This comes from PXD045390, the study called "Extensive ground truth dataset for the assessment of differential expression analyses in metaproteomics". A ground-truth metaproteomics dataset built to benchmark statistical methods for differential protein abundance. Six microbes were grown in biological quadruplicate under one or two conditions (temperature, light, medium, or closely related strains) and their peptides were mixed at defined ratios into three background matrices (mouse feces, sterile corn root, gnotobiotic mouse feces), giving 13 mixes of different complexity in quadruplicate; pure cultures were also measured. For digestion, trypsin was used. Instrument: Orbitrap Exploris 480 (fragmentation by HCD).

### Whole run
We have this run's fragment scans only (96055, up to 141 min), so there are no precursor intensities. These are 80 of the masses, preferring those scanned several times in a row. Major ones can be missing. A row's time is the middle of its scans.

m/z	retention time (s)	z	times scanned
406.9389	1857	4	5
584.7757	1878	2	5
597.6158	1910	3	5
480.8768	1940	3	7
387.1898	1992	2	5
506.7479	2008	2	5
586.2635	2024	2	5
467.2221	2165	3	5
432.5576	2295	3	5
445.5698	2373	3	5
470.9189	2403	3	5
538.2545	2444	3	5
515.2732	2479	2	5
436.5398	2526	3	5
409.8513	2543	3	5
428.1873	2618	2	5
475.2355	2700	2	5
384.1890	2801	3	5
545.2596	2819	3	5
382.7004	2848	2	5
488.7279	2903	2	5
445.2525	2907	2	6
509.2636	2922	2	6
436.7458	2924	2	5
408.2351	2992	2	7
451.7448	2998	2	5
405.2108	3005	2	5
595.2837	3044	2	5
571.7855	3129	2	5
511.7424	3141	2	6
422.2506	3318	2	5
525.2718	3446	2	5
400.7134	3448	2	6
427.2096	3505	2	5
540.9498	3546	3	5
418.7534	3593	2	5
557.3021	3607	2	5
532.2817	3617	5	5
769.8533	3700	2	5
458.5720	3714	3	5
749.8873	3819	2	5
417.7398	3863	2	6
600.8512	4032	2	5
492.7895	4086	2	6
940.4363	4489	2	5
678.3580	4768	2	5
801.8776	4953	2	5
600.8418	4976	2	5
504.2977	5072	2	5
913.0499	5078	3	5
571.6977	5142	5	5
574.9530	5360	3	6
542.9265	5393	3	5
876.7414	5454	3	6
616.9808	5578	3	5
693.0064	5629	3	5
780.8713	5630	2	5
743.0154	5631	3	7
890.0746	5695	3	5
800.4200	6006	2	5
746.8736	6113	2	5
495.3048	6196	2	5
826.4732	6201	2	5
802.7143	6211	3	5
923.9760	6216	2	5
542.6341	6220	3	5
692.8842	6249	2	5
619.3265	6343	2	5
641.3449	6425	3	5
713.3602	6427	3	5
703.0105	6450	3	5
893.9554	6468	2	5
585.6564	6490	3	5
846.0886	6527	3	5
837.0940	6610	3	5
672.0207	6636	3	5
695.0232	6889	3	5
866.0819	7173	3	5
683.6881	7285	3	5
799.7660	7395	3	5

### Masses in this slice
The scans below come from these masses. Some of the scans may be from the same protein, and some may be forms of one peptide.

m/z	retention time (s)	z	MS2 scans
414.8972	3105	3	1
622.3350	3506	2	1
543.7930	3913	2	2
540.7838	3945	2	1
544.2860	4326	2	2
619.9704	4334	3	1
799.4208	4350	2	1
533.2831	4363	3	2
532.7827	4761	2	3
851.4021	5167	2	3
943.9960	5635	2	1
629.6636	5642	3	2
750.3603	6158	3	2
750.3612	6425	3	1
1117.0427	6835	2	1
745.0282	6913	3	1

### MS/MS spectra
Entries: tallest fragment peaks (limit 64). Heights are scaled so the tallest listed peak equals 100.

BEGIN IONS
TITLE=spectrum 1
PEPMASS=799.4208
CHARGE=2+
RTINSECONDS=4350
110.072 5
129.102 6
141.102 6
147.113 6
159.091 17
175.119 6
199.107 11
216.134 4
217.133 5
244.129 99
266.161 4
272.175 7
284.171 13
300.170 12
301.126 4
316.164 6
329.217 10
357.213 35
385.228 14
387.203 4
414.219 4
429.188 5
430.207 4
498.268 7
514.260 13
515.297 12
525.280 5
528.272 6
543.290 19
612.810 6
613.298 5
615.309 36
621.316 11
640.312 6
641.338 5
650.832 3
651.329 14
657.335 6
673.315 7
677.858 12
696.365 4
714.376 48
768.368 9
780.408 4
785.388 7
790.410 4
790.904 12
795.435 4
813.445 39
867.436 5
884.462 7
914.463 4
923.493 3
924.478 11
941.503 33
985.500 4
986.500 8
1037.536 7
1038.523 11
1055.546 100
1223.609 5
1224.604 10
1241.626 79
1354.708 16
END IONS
Peak annotations:
110.07: imm H
129.10: y1-H2O
147.11: y1
159.09: imm W
216.13: a3
244.13: b3
266.16: y2-H2O
272.18: int. LW-CO
284.17: y2
300.17: int. LW
329.22: a4
357.21: b4
429.19: int. WNQ
514.26: y4
515.30: a5
525.28: b5-H2O
528.27: y9 2+
543.29: b5
615.31: y5
621.32: y10 2+
640.31: b6-NH3
657.34: b6
677.86: y11 2+
696.37: y6-H2O
714.38: y6
768.37: b7-NH3
785.39: b7
790.41: p-H2O 2+
790.90: p-NH3 2+
795.44: y7-H2O
813.45: y7
867.44: b8-NH3
884.46: b8
923.49: y8-H2O
924.48: y8-NH3
941.50: y8
1037.54: y9-H2O
1038.52: y9-NH3
1055.55: y9
1223.61: y10-H2O
1224.60: y10-NH3
1241.63: y10
1354.71: y11
Top hit: SGVLWNQVVTETHK
ID confidence: firm, 99%

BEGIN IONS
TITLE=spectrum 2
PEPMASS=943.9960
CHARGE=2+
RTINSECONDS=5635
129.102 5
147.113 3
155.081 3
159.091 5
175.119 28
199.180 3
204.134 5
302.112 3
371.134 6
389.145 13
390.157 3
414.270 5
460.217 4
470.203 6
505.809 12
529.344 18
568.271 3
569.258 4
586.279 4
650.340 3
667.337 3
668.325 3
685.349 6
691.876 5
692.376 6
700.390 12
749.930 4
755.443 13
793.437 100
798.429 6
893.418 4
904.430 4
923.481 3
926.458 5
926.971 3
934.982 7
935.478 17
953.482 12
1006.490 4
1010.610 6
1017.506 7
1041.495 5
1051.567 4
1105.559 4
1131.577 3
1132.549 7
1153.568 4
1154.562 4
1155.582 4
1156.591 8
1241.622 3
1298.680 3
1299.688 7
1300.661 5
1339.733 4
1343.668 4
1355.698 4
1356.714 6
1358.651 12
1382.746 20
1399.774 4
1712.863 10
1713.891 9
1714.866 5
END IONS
Peak annotations:
159.09: imm W
175.12: y1
302.11: b2
371.13: b3-H2O
389.15: b3
470.20: b4-H2O
505.81: y9 2+
529.34: y5
691.88: y12-NH3 2+
692.38: y12-NH3 2+ 13C
700.39: y12 2+
749.93: y13 2+
755.44: y7
793.44: y14 2+
934.98: p-H2O 2+
935.48: p-NH3 2+
1010.61: y9
1132.55: b9
1358.65: b11
1382.75: y12-NH3
1399.77: y12
1712.86: b15
Top hit: WDSVPYEVRPEAGLLR
ID confidence: good, 90%

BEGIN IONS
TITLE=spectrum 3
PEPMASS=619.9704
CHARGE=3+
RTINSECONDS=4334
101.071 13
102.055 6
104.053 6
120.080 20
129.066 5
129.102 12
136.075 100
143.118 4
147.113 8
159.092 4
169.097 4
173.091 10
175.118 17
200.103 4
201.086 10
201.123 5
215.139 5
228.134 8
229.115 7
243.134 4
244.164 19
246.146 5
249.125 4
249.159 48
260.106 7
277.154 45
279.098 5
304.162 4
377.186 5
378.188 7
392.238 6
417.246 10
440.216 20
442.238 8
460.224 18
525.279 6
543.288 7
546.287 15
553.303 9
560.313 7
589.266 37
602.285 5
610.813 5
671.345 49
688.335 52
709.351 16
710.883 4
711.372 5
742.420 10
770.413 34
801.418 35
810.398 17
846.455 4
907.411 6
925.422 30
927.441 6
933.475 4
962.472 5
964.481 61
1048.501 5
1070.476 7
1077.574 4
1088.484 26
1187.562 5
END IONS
Peak annotations:
101.07: imm Q
102.06: imm E
136.08: imm Y
175.12: y1
304.16: y2
417.25: y3
442.24: b4
525.28: b5-H2O
543.29: b5
546.29: y4
671.35: b6
709.35: y5
742.42: a7
770.41: b7
810.40: y6
907.41: y7-H2O
925.42: y7
933.48: b8
1048.50: b9
1070.48: y8-H2O
1088.48: y8
1187.56: y9
Top hit: RGIDTQVYDTYEIER
ID confidence: firm, 99%
Likely also present: YLYLVEGNNR (2+), giving b2 277.15, b3 440.22, y4 460.22, b4 553.30, y5 589.27, y6 688.34, y7 801.42, y8 964.48

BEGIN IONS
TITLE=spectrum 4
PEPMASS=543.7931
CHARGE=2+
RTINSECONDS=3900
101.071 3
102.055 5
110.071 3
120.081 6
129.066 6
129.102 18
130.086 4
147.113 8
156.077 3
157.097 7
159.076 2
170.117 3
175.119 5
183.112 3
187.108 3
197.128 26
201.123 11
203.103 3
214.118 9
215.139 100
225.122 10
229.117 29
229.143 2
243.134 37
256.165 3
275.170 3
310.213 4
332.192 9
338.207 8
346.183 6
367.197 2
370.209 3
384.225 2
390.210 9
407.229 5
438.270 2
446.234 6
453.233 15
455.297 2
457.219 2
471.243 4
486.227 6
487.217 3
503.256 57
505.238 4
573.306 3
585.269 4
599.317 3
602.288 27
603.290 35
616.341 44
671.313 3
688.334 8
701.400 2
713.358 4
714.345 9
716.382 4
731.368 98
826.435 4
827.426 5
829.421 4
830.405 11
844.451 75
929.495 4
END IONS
Peak annotations:
101.07: imm Q
102.06: a1
129.10: y1-H2O
130.09: y1-NH3
147.11: y1
201.12: int. ID-CO
215.14: a2
225.12: b2-H2O
229.12: int. ID
243.13: b2
275.17: y2
332.19: y3
338.21: b3-H2O
446.23: y4
453.23: b4-H2O
471.24: b4
486.23: y5-NH3
503.26: y5
599.32: y6-NH3
616.34: y6
713.36: y7-H2O
714.35: y7-NH3
731.37: y7
826.44: y8-H2O
827.43: y8-NH3
844.45: y8
Top hit: EIIDLGNGQK
ID confidence: firm, 99%
Likely also present: DGKGEIDDIDNLGNR (3+), giving y1 175.12, y3 346.18, b5 487.22, y5 573.31, y6 688.33

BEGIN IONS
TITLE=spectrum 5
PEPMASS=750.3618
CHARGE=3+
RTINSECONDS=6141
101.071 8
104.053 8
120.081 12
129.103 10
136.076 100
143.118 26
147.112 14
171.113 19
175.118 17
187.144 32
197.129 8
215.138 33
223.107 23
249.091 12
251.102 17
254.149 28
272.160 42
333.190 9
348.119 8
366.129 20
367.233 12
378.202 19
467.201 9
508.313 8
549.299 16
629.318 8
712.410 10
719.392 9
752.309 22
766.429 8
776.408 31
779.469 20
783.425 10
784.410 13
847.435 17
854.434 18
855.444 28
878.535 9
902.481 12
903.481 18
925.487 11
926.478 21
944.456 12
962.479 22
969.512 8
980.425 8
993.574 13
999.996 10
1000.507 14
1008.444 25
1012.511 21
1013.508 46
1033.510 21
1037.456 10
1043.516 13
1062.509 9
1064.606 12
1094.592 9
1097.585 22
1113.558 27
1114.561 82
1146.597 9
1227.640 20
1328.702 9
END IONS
Peak annotations:
101.07: imm Q
104.05: imm M
136.08: imm Y
175.12: y1
223.11: a2
251.10: b2
348.12: b3-H2O
366.13: b3
712.41: y7-CH4SO
719.39: y6
776.41: y7
847.44: y8
944.46: y9-H2O
962.48: y9
969.51: y10-CH4SO
1000.00: y18 2+
1033.51: y10
1043.52: y19 2+
1146.60: y11
Top hit: YSDVQLEHMLADAGGM[Oxidation]QLVR
ID confidence: firm, 99%
Likely also present: ANSGHPGMPMGM[Oxidation]ADVATVLFTK (3+), giving y1 147.11, b5 467.20, y4 508.31, y7 779.47, y8 878.54

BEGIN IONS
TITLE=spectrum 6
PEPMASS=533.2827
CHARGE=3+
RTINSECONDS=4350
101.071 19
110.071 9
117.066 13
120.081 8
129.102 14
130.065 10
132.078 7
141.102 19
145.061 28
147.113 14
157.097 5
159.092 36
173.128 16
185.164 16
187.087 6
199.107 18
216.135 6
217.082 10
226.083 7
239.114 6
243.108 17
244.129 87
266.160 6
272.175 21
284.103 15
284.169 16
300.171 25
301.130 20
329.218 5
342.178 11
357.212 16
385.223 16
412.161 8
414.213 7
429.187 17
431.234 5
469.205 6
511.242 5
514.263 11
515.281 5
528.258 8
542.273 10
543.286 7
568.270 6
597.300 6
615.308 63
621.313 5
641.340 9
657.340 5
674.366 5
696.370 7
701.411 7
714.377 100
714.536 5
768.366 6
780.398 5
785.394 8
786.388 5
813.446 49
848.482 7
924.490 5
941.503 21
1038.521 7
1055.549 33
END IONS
The same neutral mass as scan 1, at another charge and at about the same time. Recurring here: that scan's y2, y4, y5, y6, y7, y8, y9 and y10 2+.
Peak annotations:
101.07: imm Q
110.07: imm H
117.07: a2
129.10: y1-H2O
145.06: b2
147.11: y1
157.10: int. GV
159.09: imm W
216.14: a3
239.11: int. TH
243.11: int. NQ
244.13: b3
266.16: y2-H2O
272.18: int. LW-CO
284.17: y2
300.17: int. LW
301.13: int. WN
329.22: a4
342.18: int. NQV
357.21: b4
385.22: y3
414.21: int. LWN
429.19: int. WNQ
469.21: int. TETH
514.26: y4
528.26: int. WNQV
542.27: int. LWNQ
543.29: b5
597.30: y5-H2O
615.31: y5
621.31: y10 2+
657.34: b6
696.37: y6-H2O
714.38: y6
768.37: b7-NH3
785.39: b7
813.45: y7
941.50: y8
1038.52: y9-NH3
1055.55: y9
Top hit: SGVLWNQVVTETHK
ID confidence: firm, 99%

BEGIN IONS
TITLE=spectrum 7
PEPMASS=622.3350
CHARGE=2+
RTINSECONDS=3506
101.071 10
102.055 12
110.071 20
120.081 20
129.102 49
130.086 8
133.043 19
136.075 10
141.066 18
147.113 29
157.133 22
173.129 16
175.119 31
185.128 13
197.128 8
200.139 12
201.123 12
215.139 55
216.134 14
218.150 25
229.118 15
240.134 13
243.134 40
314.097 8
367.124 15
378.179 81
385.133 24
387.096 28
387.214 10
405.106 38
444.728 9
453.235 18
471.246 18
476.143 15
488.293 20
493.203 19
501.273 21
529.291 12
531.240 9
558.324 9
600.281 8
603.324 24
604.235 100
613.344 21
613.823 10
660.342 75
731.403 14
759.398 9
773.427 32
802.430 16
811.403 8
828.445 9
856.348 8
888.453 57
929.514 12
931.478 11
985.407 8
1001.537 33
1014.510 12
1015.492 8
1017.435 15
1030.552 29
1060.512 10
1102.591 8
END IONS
Against scan 4, this peptide measures about 157.08 Da heavier. Recurring here: that scan's b2 and b4. Shifted by that mass: that scan's y4 to 603.32 (y5 here), y5 to 660.34 (y6 here), y6 to 773.43 (y7 here), y7 to 888.45 (y8 here), y8 to 1001.54 (y9 here).
Peak annotations:
101.07: imm Q
102.06: a1
175.12: y1
215.14: a2
243.13: b2
387.21: y7 2+
444.73: y8 2+
453.24: b4-H2O
471.25: b4
488.29: y4
501.27: y9 2+
603.32: y5
613.82: p-NH3 2+
660.34: y6
773.43: y7
888.45: y8
1001.54: y9
Top hit: EIIDLGN[Deamidated]GQKR
ID confidence: firm, 99%

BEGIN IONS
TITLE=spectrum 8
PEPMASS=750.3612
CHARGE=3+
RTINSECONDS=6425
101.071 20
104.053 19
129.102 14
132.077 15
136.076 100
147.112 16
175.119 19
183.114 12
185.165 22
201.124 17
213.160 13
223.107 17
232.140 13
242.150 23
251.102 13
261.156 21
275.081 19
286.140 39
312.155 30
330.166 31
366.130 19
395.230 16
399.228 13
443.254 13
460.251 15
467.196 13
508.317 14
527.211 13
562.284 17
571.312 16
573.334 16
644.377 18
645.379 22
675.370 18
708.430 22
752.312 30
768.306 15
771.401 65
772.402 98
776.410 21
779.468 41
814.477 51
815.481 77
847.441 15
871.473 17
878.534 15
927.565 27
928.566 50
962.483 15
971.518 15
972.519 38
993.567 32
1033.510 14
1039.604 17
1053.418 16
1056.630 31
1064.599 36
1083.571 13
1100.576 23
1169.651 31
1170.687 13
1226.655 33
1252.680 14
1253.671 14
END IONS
Same precursor as scan 5, but 5 min later. The peaks in common include that scan's b2, b3, y1, y7, y8, y9 and y10.
Peak annotations:
101.07: imm Q
104.05: imm M
136.08: imm Y
175.12: y1
223.11: a2
251.10: b2
366.13: b3
776.41: y7
847.44: y8
962.48: y9
1033.51: y10
Top hit: YSDVQLEHMLADAGGM[Oxidation]QLVR
ID confidence: good, 90%
Also possible: ANSGHPGM[Oxidation]PMGMADVATVLFTK picked at isotope +1, speculative, 5%
Likely also present: ISELQLGLALAQGGK (2+), giving y1 147.11, b2 201.12, y3 261.16, b3 330.17, y5 460.25, b5 571.31, y6 573.33, y7 644.38, y9 814.48, y10 927.57

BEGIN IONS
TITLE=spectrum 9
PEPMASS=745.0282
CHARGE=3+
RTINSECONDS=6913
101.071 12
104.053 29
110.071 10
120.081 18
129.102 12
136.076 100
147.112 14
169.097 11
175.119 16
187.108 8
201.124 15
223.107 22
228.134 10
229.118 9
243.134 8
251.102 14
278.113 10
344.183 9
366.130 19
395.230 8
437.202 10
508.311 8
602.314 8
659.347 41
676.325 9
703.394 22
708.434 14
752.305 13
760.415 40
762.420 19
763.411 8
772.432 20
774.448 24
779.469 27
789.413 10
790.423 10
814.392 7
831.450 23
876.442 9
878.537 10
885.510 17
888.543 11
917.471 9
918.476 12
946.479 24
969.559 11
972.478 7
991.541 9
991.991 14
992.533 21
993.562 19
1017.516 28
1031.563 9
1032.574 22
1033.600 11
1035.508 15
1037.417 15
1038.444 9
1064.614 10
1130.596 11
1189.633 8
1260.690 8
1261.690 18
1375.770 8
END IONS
Relative to scan 8, the neutral mass is about 16.00 Da lighter. Recurring here: scan 8's b2, b3 and y1. Shifted by that mass: that scan's y7 to 760.42, y8 to 831.45, y9 to 946.48, y10 to 1017.52.
Peak annotations:
101.07: imm Q
104.05: imm M
110.07: imm H
136.08: imm Y
175.12: y1
223.11: a2
251.10: b2
366.13: b3
703.39: y6
760.42: y7
831.45: y8
876.44: y16-NH3 2+
946.48: y9
991.99: y18 2+
1017.52: y10
1035.51: y19 2+
1130.60: y11
Top hit: YSDVQLEHMLADAGGMQLVR
ID confidence: firm, 99%
Likely also present: ANSGHPGMPMGMADVATVLFTK (3+), giving y1 147.11, y3 395.23, y4 508.31, y7 779.47, y8 878.54, y9 993.56

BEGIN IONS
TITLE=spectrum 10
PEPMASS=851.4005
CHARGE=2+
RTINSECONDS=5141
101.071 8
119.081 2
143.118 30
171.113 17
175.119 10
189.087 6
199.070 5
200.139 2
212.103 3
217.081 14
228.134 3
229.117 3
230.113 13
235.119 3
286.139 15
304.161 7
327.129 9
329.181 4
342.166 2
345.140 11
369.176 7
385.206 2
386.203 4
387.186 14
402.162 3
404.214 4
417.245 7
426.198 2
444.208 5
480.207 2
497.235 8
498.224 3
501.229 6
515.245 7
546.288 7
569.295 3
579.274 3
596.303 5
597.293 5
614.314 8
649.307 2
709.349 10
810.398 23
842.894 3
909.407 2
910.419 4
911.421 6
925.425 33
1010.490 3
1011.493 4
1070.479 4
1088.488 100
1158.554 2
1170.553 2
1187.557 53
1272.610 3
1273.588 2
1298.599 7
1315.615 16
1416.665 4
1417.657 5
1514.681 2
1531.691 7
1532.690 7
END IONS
Relative to scan 3, this peptide measures about 156.10 Da lighter. Shared peaks include that scan's y2, y3, y4, y5, y6, y7, y8 and y9. Moved by the same mass: scan 3's b4 to 286.14 (b3 here), b5 to 387.19 (b4 here), b6 to 515.25 (b5 here), b7 to 614.31 (b6 here).
Peak annotations:
101.07: imm Q
143.12: a2
171.11: b2
175.12: y1
189.09: int. DT-CO
199.07: int. DT-H2O
200.14: int. QV-CO
212.10: int. TQ-H2O
217.08: int. DT
228.13: int. QV
229.12: int. ID
230.11: int. TQ
286.14: b3
304.16: y2
327.13: int. DTQ-H2O
329.18: int. TQV
345.14: int. DTQ
369.18: b4-H2O
387.19: b4
417.25: y3
444.21: int. DTQV
497.24: b5-H2O
515.25: b5
546.29: y4
596.30: b6-H2O
597.29: b6-NH3
614.31: b6
649.31: y10-H2O 2+
709.35: y5
810.40: y6
842.89: p-NH3 2+
925.43: y7
1070.48: y8-H2O
1088.49: y8
1187.56: y9
1298.60: y10-NH3
1315.62: y10
1416.67: y11
1417.66: y11 13C
1531.69: y12
1532.69: y12 13C
Top hit: GIDTQVYDTYEIER
ID confidence: firm, 99%

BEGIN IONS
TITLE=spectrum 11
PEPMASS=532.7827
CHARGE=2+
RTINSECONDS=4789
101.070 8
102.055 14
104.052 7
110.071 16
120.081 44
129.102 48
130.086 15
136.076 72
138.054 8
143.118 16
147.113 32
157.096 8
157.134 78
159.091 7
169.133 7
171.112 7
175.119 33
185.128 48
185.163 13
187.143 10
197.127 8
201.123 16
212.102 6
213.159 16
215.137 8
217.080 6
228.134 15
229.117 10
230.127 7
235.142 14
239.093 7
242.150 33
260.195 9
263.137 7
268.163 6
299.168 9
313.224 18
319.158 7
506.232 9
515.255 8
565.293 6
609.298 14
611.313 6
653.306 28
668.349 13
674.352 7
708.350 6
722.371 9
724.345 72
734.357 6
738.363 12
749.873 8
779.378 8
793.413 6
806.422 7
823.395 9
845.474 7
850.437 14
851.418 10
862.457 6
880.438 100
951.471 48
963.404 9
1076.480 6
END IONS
Peak annotations:
102.06: imm E
104.05: imm M
120.08: imm F
129.10: int. GV-CO
143.12: int. VA-CO
157.10: int. GV
157.13: a2
171.11: int. VA
175.12: y1
185.13: b2
228.13: int. AGV
242.15: b3
653.31: y5
724.35: y6
880.44: y8
951.47: y9
Top hit: IAGVAFEMAR
ID confidence: firm, 99%

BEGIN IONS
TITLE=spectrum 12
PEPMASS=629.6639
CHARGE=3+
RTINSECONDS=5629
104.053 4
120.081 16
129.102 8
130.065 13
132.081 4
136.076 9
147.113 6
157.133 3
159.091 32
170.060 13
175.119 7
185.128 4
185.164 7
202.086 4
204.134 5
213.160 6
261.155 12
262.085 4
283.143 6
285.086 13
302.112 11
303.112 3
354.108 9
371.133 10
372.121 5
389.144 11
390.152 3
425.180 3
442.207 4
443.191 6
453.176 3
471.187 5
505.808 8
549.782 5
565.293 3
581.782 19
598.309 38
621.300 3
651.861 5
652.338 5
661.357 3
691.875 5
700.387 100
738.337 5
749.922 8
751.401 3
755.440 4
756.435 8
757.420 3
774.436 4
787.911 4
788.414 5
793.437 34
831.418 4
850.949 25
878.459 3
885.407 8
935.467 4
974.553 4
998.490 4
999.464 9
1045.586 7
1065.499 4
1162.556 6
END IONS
The same neutral mass as scan 2, at another charge and at about the same time. The peaks in common include that scan's b2, b3, y1, y7, y9 2+, y12 2+, y13 2+ and y14 2+.
Peak annotations:
136.08: imm Y
159.09: imm W
175.12: y1
302.11: b2
371.13: b3-H2O
389.14: b3
505.81: y9 2+
651.86: y11 2+
691.88: y12-NH3 2+
700.39: y12 2+
749.92: y13 2+
755.44: y7
793.44: y14 2+
850.95: y15 2+
Top hit: WDSVPYEVRPEAGLLR
ID confidence: firm, 99%

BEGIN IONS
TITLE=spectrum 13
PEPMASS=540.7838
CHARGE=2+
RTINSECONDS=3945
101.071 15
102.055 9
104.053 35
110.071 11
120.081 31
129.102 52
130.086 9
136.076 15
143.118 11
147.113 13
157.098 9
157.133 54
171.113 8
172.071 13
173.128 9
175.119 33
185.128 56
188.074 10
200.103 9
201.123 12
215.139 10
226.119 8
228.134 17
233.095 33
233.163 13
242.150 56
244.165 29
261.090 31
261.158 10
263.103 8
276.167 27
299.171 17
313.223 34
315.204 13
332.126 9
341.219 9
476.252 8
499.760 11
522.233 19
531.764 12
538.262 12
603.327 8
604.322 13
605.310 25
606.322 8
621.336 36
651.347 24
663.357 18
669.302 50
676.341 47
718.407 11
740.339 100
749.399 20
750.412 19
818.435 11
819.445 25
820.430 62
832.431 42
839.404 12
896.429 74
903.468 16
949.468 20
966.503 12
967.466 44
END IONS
Against scan 11, this peptide measures about 16.00 Da heavier. Recurring here: scan 11's b2, b3 and y1. Shifted by that mass: scan 11's y5 to 669.30, y6 to 740.34, y8 to 896.43, y9 to 967.47.
Peak annotations:
102.06: imm E
104.05: imm M
120.08: imm F
129.10: int. GV-CO
143.12: int. VA-CO
157.10: int. GV
157.13: a2
171.11: int. VA
175.12: y1
185.13: b2
228.13: int. AGV
242.15: b3
299.17: int. AGVA
313.22: a4
341.22: b4
522.23: y4
669.30: y5
676.34: y6-CH4SO
740.34: y6
832.43: y8-CH4SO
839.40: y7
896.43: y8
903.47: y9-CH4SO
967.47: y9
Top hit: IAGVAFEM[Oxidation]AR
ID confidence: good, 90%
Likely also present: MEAQGFLER (2+), giving b2 261.09, b3 332.13, y5 621.34, y7 820.43, y8 949.47

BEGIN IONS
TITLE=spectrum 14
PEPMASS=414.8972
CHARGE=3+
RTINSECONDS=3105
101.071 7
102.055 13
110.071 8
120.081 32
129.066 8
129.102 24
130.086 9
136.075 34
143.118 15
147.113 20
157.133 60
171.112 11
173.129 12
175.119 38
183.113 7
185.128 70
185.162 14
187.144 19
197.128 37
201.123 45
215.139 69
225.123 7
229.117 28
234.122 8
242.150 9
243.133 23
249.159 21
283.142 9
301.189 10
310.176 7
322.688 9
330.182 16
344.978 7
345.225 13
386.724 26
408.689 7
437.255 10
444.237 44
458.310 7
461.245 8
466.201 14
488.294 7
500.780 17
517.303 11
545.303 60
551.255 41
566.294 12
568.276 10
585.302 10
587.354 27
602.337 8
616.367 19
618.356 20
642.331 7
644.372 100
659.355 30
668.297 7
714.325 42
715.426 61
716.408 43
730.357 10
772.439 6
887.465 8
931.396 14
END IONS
Against scan 7, this peptide measures about 0.99 Da lighter. Recurring here: scan 7's b2, y1 and y4. Shifted by that mass, divided by the ion's charge: scan 7's y5 to 602.34, y6 to 659.36, y7 to 772.44, y7 2+ to 386.72, y8 to 887.47.
Peak annotations:
101.07: imm Q
102.06: a1
175.12: y1
215.14: a2
225.12: b2-H2O
243.13: b2
330.18: y6 2+
386.72: y7 2+
444.24: y8 2+
488.29: y4
500.78: y9 2+
585.30: y5-NH3
602.34: y5
642.33: y6-NH3
659.36: y6
772.44: y7
887.47: y8
Top hit: EIIDLGNGQKR
ID confidence: firm, 99%

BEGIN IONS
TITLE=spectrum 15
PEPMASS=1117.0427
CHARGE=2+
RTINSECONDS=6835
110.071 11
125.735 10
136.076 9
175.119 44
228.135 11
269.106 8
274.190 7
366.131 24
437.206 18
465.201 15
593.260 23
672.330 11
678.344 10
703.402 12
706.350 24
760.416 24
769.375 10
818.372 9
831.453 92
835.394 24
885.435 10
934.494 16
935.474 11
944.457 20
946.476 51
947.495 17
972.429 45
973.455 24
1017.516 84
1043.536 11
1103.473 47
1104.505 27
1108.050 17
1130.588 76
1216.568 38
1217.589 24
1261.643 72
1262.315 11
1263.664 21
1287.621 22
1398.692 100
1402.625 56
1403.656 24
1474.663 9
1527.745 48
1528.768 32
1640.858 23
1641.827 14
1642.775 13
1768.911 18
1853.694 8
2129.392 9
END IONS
The same neutral mass as scan 9, at another charge. The peaks in common include that scan's b3, y1, y6, y7, y8, y9, y10 and y11.
Peak annotations:
110.07: imm H
136.08: imm Y
175.12: y1
228.14: int. VQ
269.11: int. HM
274.19: y2
366.13: b3
437.21: a4
465.20: b4
593.26: b5
678.34: a6
703.40: y6
706.35: b6
760.42: y7
818.37: b7-NH3
831.45: y8
835.39: b7
934.49: y17 2+
946.48: y9
972.43: b8
1017.52: y10
1103.47: b9
1108.05: p-H2O 2+
1130.59: y11
1216.57: b10
1261.64: y12
1287.62: b11
1398.69: y13
1402.63: b12
1527.75: y14
1768.91: y16
Top hit: YSDVQLEHMLADAGGMQLVR
ID confidence: firm, 99%

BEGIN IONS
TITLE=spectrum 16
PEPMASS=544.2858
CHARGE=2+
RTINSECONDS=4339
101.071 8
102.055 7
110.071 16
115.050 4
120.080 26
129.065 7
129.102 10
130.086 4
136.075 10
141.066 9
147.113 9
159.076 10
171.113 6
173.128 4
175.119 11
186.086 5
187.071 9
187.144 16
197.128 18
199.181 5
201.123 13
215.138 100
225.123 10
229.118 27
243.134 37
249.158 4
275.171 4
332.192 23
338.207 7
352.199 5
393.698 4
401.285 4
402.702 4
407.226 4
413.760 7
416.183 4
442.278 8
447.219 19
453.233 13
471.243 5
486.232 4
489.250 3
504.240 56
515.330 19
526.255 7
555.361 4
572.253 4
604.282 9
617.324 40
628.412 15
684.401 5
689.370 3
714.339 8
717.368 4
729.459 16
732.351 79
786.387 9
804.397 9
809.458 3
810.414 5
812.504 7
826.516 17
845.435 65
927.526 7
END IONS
Relative to scan 4, this peptide measures about 0.99 Da heavier. Recurring here: scan 4's b2, b4, y1, y2 and y3. Moved by the same mass: that scan's y4 to 447.22, y5 to 504.24, y6 to 617.32, y7 to 732.35, y8 to 845.44.
Peak annotations:
101.07: imm Q
102.06: a1
129.10: y1-H2O
130.09: y1-NH3
147.11: y1
171.11: int. LG
186.09: int. GQ
201.12: int. ID-CO
215.14: a2
225.12: b2-H2O
229.12: int. ID
243.13: b2
275.17: y2
332.19: y3
338.21: b3-H2O
447.22: y4
453.23: b4-H2O
471.24: b4
504.24: y5
617.32: y6
714.34: y7-H2O
732.35: y7
845.44: y8
Top hit: EIIDLGN[Deamidated]GQK
ID confidence: firm, 99%

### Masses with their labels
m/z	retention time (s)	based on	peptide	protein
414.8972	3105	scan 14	EIIDLGNGQKR	leuB
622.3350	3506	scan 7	EIIDLGN[Deamidated]GQKR	leuB
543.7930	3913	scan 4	EIIDLGNGQK	leuB
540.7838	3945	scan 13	IAGVAFEM[Oxidation]AR	leuB
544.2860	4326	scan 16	EIIDLGN[Deamidated]GQK	leuB
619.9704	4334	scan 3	RGIDTQVYDTYEIER	leuB
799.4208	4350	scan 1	SGVLWNQVVTETHK	leuB
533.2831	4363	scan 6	SGVLWNQVVTETHK	leuB
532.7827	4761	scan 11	IAGVAFEMAR	leuB
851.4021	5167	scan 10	GIDTQVYDTYEIER	leuB
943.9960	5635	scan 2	WDSVPYEVRPEAGLLR	leuB
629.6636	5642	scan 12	WDSVPYEVRPEAGLLR	leuB
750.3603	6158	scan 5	YSDVQLEHMLADAGGM[Oxidation]QLVR	leuB
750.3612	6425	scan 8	YSDVQLEHMLADAGGM[Oxidation]QLVR	leuB
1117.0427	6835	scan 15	YSDVQLEHMLADAGGMQLVR	leuB
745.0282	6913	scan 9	YSDVQLEHMLADAGGMQLVR	leuB

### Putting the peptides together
- Scans 1, 2, 3, 4, 5, 6, 7, 8, 9, 10, 11, 12, 13, 14, 15 and 16: 8 peptides of 3-isopropylmalate dehydrogenase (leuB, Q1MA50, Rhizobium johnstonii). These scans cover residues 80-95, 148-182, 199-212 and 215-234 of its 370 residues.